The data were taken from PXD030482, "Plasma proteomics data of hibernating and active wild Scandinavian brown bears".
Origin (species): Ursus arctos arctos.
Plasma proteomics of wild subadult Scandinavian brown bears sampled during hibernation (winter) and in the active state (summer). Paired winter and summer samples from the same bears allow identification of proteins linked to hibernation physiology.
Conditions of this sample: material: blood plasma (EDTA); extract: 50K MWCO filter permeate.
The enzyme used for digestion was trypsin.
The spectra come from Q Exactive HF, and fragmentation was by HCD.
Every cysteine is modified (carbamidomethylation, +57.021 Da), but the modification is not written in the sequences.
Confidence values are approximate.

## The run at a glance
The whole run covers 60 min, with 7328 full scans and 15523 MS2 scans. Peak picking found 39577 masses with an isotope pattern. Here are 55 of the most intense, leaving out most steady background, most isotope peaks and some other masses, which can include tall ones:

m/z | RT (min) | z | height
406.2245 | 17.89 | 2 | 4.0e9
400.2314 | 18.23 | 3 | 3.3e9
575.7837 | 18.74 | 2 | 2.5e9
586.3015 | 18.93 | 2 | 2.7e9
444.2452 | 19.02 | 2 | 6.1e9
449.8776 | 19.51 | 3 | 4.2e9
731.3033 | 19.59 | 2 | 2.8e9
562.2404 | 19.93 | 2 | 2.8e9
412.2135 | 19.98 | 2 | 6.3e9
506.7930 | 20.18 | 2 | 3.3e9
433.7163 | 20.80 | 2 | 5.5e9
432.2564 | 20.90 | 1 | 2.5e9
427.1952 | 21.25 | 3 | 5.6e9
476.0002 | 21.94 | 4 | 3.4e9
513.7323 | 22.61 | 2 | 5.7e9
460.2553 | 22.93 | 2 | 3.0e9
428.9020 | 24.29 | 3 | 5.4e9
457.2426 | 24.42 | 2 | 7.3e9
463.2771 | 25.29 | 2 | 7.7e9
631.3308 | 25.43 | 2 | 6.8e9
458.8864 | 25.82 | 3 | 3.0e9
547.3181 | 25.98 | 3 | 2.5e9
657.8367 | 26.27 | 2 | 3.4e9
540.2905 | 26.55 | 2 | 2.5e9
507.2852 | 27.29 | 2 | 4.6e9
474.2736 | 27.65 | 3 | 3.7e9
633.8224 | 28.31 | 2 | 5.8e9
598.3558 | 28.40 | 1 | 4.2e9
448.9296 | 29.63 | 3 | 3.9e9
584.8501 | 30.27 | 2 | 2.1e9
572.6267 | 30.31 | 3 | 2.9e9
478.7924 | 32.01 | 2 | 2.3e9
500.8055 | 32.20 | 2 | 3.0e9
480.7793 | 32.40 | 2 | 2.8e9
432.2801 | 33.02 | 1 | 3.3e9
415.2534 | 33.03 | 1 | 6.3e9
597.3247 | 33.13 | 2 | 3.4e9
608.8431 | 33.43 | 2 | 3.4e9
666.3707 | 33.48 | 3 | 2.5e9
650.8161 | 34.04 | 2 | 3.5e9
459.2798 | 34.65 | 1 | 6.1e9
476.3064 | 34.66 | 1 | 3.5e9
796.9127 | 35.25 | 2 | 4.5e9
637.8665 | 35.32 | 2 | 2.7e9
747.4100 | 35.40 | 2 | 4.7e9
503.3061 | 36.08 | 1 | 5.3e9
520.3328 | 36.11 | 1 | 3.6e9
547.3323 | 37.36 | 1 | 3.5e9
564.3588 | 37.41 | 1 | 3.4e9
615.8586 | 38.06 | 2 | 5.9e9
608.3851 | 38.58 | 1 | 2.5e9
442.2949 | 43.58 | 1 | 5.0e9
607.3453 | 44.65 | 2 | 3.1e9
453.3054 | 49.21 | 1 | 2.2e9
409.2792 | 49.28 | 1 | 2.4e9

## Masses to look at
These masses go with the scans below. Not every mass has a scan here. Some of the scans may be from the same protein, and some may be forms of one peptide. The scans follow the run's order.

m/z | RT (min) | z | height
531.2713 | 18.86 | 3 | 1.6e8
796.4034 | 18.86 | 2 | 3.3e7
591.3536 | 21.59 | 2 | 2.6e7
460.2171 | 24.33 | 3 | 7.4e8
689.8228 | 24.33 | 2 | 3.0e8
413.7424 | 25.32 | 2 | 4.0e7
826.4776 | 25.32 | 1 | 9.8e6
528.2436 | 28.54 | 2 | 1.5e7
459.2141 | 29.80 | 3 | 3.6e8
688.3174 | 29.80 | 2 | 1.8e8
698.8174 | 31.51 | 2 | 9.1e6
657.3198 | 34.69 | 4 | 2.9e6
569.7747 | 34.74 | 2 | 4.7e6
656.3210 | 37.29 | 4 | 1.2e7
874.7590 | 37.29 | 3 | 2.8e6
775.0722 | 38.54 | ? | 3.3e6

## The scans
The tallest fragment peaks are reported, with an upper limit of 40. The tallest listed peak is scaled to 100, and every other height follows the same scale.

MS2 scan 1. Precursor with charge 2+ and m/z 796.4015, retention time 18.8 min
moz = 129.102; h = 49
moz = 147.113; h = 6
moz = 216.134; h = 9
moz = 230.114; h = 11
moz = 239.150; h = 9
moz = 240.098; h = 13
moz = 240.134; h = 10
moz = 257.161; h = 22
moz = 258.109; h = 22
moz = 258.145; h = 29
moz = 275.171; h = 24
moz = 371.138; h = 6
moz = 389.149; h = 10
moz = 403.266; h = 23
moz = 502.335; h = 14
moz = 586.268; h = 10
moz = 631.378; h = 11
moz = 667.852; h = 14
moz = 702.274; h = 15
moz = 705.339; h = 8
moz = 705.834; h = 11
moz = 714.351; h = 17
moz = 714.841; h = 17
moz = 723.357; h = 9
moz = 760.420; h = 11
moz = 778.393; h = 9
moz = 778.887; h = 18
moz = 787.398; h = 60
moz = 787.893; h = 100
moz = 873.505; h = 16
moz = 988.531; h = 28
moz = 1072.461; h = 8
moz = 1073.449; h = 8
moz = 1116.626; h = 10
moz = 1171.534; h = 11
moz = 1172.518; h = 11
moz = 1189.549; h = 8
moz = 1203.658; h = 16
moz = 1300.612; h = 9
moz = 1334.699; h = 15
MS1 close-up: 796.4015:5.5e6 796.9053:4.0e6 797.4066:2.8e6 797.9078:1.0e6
Sequences that fit:
- QEMSKDLEEVKQK (99%)
From: Apolipoprotein A-I (APOA1, A0A452S0P0, Ursus americanus)
What each peak is: y1-H2O (129.102) | y1 (147.113) | SK internal (216.134) | a2 (230.114) | b2-H2O (240.098) | y2-H2O (257.161) | b2 (258.109) | y2-NH3 (258.145) | y2 (275.171) | b3-H2O (371.138) | b3 (389.149) | y3 (403.266) | y4 (502.335) | b5-H2O (586.268) | y5 (631.378) | y11^2+ (667.852) | b6-NH3 (702.274) | b12-H2O^2+ (714.351) | b12-NH3^2+ (714.841) | b12^2+ (723.357) | y6 (760.420) | precursor-H2O^2+ (787.398) | precursor-NH3^2+ (787.893) | y7 (873.505) | y8 (988.531) | b9-H2O (1072.461) | b9-NH3 (1073.449) | y9 (1116.626) | b10-H2O (1171.534) | b10-NH3 (1172.518) | b10 (1189.549) | y10 (1203.658) | b11-NH3 (1300.612) | y11 (1334.699)

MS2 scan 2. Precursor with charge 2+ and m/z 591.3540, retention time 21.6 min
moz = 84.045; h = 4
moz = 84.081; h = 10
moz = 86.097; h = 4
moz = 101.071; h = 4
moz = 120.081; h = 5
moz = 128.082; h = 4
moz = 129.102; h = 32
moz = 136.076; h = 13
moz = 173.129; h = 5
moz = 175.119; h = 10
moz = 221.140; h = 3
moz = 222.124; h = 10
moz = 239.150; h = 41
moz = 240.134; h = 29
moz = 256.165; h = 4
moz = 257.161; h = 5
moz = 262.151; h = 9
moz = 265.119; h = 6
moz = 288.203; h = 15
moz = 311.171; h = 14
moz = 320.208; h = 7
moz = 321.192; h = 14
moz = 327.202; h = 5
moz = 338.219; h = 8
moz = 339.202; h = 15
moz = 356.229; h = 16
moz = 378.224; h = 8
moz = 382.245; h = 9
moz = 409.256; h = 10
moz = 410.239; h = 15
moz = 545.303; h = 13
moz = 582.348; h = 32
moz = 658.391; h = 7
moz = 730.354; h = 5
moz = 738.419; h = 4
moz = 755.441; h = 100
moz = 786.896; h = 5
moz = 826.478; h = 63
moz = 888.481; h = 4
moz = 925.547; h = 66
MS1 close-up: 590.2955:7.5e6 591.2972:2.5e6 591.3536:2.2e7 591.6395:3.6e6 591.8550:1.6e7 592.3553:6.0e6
Sequences that fit:
- QKVAPLGAELR (99%)
From: Apolipoprotein A-I (APOA1, A0A452S0P0, Ursus americanus)
What each peak is: imm. E-H2O (84.045) | imm. K-NH3 (84.081) | imm. L/I (86.097) | a1 (101.071) | y1 (175.119) | b2-H2O (239.150) | b2-NH3 (240.134) | b2 (257.161) | y2 (288.203) | b3-H2O (338.219) | b3-NH3 (339.202) | b3 (356.229) | y7^2+ (378.224) | b4-H2O (409.256) | b4-NH3 (410.239) | y5 (545.303) | precursor-H2O^2+ (582.348) | y6 (658.391) | y7-NH3 (738.419) | y7 (755.441) | y8 (826.478) | y9 (925.547)

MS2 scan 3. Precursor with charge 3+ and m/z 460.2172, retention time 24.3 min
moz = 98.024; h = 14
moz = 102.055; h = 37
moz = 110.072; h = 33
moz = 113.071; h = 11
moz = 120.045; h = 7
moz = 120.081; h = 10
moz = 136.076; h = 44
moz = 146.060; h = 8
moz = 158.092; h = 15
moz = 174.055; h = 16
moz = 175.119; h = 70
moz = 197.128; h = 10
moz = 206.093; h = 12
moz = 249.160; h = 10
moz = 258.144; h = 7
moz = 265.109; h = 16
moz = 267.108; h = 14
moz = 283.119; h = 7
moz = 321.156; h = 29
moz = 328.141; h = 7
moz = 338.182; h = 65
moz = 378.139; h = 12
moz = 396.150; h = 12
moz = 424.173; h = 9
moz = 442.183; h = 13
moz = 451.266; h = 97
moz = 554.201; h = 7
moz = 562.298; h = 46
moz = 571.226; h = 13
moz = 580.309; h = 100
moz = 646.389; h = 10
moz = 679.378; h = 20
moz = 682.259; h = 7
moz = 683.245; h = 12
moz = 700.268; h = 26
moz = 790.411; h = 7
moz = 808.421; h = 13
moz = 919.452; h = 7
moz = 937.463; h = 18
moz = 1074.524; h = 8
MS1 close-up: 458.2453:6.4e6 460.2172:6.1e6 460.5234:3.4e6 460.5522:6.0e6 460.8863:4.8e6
Sequences that fit:
- NW[+3.9949]HEEVELYR (85%)
From: Apolipoprotein A-I (APOA1, A0A452S0P0, Ursus americanus)
What each peak is: imm. E (102.055) | imm. H (110.072) | imm. Y (136.076) | y1-NH3 (158.092) | y1 (175.119) | HE internal (267.108) | y2-NH3 (321.156) | W[+3.9949]H internal (328.141) | y2 (338.182) | HEE-H2O internal (378.139) | HEE internal (396.150) | b3-H2O (424.173) | b3 (442.183) | y3 (451.266) | b4-NH3 (554.201) | y4-H2O (562.298) | b4 (571.226) | y4 (580.309) | y5 (679.378) | b5-H2O (682.259) | b5-NH3 (683.245) | b5 (700.268) | y6-H2O (790.411) | y6 (808.421) | y7-H2O (919.452) | y7 (937.463) | y8 (1074.524)

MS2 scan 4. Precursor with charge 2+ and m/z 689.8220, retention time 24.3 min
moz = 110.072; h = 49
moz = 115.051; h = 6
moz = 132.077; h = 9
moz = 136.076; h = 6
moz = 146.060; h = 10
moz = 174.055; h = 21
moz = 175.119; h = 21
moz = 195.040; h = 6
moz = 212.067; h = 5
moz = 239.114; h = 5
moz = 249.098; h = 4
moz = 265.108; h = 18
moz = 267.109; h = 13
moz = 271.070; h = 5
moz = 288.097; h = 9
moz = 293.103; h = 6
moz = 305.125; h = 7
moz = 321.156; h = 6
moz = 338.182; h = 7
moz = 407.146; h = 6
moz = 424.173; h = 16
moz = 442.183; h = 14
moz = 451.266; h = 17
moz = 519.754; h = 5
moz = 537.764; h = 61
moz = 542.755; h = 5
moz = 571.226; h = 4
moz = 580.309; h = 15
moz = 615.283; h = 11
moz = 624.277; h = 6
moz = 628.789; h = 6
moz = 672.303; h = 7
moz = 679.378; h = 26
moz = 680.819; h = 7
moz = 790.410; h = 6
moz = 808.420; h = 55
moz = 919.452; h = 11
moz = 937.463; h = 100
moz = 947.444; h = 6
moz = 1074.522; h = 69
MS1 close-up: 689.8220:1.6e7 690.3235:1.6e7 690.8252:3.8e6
Same neutral mass as scan 3, at another charge and at about the same time. The peaks in common include scan 3's y1, y2, y3, y4, y5, y6, y7 and y8.
Sequences that fit:
- NW[+3.9949]HEEVELYR (90%)
From: Apolipoprotein A-I (APOA1, A0A452S0P0, Ursus americanus)
What each peak is: imm. H (110.072) | imm. Y (136.076) | y1 (175.119) | HE-CO internal (239.114) | HE-H2O internal (249.098) | HE internal (267.109) | b2-NH3 (288.097) | b2 (305.125) | y2-NH3 (321.156) | y2 (338.182) | b3-H2O (424.173) | b3 (442.183) | y3 (451.266) | y8^2+ (537.764) | b4 (571.226) | y4 (580.309) | y5 (679.378) | precursor-H2O^2+ (680.819) | y6-H2O (790.410) | y6 (808.420) | y7-H2O (919.452) | y7 (937.463) | y8 (1074.522)

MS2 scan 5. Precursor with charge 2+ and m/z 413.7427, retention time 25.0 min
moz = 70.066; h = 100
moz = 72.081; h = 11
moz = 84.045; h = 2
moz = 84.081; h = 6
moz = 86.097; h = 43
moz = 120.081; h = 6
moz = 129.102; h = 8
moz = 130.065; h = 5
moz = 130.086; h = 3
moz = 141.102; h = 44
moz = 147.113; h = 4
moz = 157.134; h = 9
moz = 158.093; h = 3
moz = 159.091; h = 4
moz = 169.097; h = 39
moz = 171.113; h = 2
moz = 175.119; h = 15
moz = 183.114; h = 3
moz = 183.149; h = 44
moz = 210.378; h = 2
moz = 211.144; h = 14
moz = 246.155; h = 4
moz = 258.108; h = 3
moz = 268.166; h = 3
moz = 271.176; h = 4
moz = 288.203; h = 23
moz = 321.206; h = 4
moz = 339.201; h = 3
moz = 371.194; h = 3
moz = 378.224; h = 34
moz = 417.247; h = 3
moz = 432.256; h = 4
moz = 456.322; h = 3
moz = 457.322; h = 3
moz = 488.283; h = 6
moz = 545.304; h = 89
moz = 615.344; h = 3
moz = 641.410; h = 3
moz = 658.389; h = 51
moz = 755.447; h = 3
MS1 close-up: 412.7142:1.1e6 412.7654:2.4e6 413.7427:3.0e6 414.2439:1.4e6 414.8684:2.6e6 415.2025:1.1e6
Relative to scan 2, the neutral mass is about 355.22 Da lighter. Shared peaks include scan 2's y1, y2, y5, y6, y7 and y7^2+.
Sequences that fit:
- APLGAELR (99%)
From: Apolipoprotein A-I (APOA1, A0A452S0P0, Ursus americanus)
What each peak is: imm. P (70.066) | imm. E-H2O (84.045) | imm. L/I (86.097) | a2 (141.102) | y1-NH3 (158.093) | b2 (169.097) | LG internal (171.113) | y1 (175.119) | PL-CO internal (183.149) | PL internal (211.144) | GAE internal (258.108) | PLG internal (268.166) | y2-NH3 (271.176) | y2 (288.203) | b4 (339.201) | LGAE internal (371.194) | y7^2+ (378.224) | y3 (417.247) | y4 (488.283) | y5 (545.304) | y6 (658.389) | y7 (755.447)

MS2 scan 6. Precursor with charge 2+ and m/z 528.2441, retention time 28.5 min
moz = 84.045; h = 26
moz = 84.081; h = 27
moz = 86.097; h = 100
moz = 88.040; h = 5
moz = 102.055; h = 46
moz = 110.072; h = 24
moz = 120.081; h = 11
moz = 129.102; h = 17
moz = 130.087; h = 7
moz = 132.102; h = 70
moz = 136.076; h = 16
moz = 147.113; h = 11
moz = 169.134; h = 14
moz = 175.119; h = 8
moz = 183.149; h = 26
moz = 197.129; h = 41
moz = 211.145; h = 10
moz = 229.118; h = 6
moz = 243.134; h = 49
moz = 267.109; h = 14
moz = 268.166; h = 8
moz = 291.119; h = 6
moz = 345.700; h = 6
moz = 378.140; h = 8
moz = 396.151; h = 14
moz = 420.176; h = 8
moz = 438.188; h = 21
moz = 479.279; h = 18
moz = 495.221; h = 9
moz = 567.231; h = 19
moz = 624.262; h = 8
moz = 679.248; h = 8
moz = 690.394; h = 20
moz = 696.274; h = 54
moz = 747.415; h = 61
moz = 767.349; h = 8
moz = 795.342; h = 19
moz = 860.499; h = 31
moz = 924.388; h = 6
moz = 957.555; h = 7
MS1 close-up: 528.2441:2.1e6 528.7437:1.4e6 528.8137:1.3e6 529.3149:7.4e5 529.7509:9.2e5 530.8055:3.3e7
Sequences that fit:
- NWHEEVEL (99%)
From: Apolipoprotein A-I (APOA1, A0A452S0P0, Ursus americanus)
What each peak is: imm. E-H2O (84.045) | imm. L/I (86.097) | imm. E (102.055) | imm. H (110.072) | y1 (132.102) | EV internal (229.118) | y2-H2O (243.134) | HE internal (267.109) | HEE-H2O internal (378.140) | HEE internal (396.151) | b3-H2O (420.176) | b3 (438.188) | HEEV internal (495.221) | b4 (567.231) | b5-NH3 (679.248) | b5 (696.274) | a6 (767.349) | b6 (795.342) | b7 (924.388)

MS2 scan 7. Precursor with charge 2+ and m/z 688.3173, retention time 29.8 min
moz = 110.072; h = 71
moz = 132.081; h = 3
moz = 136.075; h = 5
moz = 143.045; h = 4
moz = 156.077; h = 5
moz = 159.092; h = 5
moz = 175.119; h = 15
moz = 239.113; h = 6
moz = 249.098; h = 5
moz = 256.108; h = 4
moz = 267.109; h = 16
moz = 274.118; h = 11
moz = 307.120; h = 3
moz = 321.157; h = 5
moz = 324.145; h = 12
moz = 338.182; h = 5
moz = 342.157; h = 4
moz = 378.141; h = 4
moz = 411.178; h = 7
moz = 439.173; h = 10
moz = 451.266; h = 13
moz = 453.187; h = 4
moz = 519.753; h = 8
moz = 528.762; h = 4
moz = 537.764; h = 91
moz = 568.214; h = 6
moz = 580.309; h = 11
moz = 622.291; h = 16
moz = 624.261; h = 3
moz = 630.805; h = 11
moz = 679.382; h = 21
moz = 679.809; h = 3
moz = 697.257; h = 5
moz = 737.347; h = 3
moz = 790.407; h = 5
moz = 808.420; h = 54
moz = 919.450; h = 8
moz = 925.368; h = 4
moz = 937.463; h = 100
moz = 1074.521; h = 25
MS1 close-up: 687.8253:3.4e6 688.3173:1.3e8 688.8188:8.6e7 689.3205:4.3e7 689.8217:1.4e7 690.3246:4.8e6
Against scan 4, this peptide measures about 3.01 Da lighter. The peaks in common include scan 4's y2, y3, y4, y5, y6, y7, y8 and y8^2+. Moved by the same mass: scan 4's b3 to 439.173, b4 to 568.214.
Sequences that fit:
- N[+0.9840]WHEEVELYR (99%)
From: Apolipoprotein A-I (APOA1, A0A452S0P0, Ursus americanus)
What each peak is: imm. H (110.072) | imm. Y (136.075) | imm. W (159.092) | y1 (175.119) | HE-CO internal (239.113) | HE-H2O internal (249.098) | HE internal (267.109) | a2 (274.118) | y2-NH3 (321.157) | WH internal (324.145) | y2 (338.182) | a3 (411.178) | b3 (439.173) | y3 (451.266) | WHE internal (453.187) | y8-H2O^2+ (528.762) | y8^2+ (537.764) | b4 (568.214) | y4 (580.309) | y9-NH3^2+ (622.291) | y9^2+ (630.805) | y5 (679.382) | precursor-NH3^2+ (679.809) | b5 (697.257) | y6-H2O (790.407) | y6 (808.420) | y7-H2O (919.450) | b7 (925.368) | y7 (937.463) | y8 (1074.521)

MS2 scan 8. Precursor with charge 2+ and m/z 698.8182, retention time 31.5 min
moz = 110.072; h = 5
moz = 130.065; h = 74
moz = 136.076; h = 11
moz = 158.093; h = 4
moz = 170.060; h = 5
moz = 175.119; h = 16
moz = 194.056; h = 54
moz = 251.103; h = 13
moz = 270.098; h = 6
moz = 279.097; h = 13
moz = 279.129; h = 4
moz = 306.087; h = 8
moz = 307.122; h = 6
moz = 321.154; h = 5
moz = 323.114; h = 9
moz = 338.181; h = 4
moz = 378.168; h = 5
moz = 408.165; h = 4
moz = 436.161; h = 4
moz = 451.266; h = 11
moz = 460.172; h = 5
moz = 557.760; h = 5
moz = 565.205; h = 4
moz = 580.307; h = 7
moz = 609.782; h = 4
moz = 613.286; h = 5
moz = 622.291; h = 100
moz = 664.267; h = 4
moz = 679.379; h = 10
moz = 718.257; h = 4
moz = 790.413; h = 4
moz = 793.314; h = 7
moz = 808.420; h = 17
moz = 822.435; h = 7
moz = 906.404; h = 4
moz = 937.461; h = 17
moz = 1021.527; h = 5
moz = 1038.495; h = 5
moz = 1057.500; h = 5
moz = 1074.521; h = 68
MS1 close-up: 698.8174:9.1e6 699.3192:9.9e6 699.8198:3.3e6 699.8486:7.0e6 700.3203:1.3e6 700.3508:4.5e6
Sequences that fit: none found

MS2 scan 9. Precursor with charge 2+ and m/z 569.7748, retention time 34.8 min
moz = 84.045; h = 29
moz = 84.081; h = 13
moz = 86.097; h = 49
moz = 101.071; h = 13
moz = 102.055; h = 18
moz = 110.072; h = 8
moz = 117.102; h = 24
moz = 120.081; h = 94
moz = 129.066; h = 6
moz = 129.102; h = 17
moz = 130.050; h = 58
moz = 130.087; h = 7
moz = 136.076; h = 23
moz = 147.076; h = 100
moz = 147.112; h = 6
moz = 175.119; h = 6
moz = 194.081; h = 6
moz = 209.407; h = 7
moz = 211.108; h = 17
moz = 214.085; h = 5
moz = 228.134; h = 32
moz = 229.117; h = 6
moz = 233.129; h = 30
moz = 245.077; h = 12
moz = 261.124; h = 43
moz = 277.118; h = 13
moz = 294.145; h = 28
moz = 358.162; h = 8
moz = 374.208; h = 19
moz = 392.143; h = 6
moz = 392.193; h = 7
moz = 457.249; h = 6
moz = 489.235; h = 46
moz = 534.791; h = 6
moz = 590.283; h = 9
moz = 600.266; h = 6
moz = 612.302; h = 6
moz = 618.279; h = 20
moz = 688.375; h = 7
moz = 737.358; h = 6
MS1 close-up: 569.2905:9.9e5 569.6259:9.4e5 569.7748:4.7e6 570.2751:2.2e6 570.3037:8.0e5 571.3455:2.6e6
Sequences that fit:
- VQPYLDEFQ (55%)
From: Apolipoprotein A-I (APOA1, A0A452S0P0, Ursus americanus), if the peptide is right
What each peak is: imm. E-H2O (84.045) | imm. L/I (86.097) | imm. Q (101.071) | imm. E (102.055) | imm. F (120.081) | y1-H2O (129.066) | y1-NH3 (130.050) | imm. Y (136.076) | y1 (147.076) | b2-NH3 (211.108) | b2 (228.134) | LD internal (229.117) | PY-CO internal (233.129) | DE internal (245.077) | PY internal (261.124) | y2-NH3 (277.118) | y2 (294.145) | LDE internal (358.162) | PYL internal (374.208) | DEF internal (392.143) | PYLD internal (489.235) | PYLDE internal (618.279)

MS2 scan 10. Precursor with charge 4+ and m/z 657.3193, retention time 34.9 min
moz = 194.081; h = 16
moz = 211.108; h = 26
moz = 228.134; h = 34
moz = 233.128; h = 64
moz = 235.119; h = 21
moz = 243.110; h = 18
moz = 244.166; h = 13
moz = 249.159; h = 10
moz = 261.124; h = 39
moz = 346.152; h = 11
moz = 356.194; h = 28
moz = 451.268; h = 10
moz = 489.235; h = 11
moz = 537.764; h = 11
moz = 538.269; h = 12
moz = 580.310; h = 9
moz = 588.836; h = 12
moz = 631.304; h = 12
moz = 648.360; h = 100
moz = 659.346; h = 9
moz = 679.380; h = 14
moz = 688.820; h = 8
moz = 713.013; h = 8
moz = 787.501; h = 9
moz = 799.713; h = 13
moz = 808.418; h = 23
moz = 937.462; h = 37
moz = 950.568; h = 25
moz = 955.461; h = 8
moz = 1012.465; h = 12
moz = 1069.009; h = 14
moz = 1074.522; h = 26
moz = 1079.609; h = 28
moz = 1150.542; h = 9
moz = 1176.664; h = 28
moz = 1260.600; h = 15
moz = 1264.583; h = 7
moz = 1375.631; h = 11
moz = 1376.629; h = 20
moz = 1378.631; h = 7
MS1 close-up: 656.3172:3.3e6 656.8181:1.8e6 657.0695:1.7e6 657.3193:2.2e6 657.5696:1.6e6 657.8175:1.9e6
Sequences that fit:
- VQPYLDEFQKNW[+3.9949]HEEVELYR (35%)
From: Apolipoprotein A-I (APOA1, A0A452S0P0, Ursus americanus), if the peptide is right
What each peak is: b2-NH3 (211.108) | b2 (228.134) | y3 (451.268) | PYLD internal (489.235) | y8^2+ (537.764) | y8^2+ isotope (538.269) | y4 (580.310) | y5 (679.380) | y6 (808.418) | y7 (937.462) | y8 (1074.522) | y9 (1264.583) | y10 (1378.631)

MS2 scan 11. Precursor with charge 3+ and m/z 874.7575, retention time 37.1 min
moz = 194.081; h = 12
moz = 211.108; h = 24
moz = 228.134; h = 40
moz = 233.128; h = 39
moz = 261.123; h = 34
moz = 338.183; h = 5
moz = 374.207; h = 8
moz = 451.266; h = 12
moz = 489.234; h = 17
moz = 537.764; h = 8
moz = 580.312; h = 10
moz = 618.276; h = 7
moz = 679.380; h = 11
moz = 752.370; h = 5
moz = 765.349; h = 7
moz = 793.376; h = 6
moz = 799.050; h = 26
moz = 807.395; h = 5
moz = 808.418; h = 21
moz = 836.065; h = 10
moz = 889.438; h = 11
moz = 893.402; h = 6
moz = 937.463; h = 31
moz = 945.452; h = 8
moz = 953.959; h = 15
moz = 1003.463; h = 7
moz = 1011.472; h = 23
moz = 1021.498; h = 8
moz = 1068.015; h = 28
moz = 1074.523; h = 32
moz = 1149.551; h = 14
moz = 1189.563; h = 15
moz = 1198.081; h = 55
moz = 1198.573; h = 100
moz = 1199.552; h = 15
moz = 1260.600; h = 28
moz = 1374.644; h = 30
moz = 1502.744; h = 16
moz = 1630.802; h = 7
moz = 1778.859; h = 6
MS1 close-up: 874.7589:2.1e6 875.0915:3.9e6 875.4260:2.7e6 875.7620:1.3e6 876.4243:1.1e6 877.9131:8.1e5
Against scan 3, this peptide measures about 1243.62 Da heavier. The peaks in common include scan 3's y2, y3, y4, y5, y6, y7 and y8.
Sequences that fit:
- VQPYLDEFQKNWHEEVELYR (99%)
From: Apolipoprotein A-I (APOA1, A0A452S0P0, Ursus americanus)
What each peak is: b2-NH3 (211.108) | b2 (228.134) | PY-CO internal (233.128) | PY internal (261.123) | y2 (338.183) | PYL internal (374.207) | y3 (451.266) | PYLD internal (489.234) | y8^2+ (537.764) | y4 (580.312) | PYLDE internal (618.276) | y5 (679.380) | PYLDEF internal (765.349) | y18^3+ (799.050) | y12-NH3^2+ (807.395) | y6 (808.418) | y13^2+ (889.438) | y7 (937.463) | y14-NH3^2+ (945.452) | y14^2+ (953.959) | y15^2+ (1011.472) | y16^2+ (1068.015) | y8 (1074.523) | y17^2+ (1149.551) | y18-NH3^2+ (1189.563) | y18^2+ (1198.081) | y18^2+ isotope (1198.573) | y9 (1260.600) | y10 (1374.644) | y11 (1502.744) | y12 (1630.802)

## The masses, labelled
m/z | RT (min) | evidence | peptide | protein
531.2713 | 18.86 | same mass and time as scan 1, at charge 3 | QEMSKDLEEVKQK | APOA1
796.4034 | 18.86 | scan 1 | QEMSKDLEEVKQK | APOA1
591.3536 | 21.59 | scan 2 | QKVAPLGAELR | APOA1
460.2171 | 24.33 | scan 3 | NW[+3.9949]HEEVELYR | APOA1
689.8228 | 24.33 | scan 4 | NW[+3.9949]HEEVELYR | APOA1
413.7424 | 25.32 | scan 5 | APLGAELR | APOA1
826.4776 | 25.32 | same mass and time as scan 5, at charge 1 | APLGAELR | APOA1
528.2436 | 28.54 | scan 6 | NWHEEVEL | APOA1
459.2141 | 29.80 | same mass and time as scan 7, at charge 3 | N[+0.9840]WHEEVELYR | APOA1
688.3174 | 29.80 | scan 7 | N[+0.9840]WHEEVELYR | APOA1
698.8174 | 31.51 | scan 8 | unknown | -
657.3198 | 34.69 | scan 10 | VQPYLDEFQKNW[+3.9949]HEEVELYR (only a guess) | APOA1, if the peptide is right
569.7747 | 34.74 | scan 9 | VQPYLDEFQ (uncertain) | APOA1, if the peptide is right
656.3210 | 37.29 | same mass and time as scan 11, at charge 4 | VQPYLDEFQKNWHEEVELYR | APOA1
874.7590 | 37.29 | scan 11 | VQPYLDEFQKNWHEEVELYR | APOA1
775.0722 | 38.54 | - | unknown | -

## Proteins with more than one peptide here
- Scans 1, 2, 3, 4, 5, 6, 7 and 11: 6 peptides of Apolipoprotein A-I (APOA1, A0A452S0P0, Ursus americanus). These scans cover residues 107-150 of its 266 residues. Scans 9 and 10 may belong here too.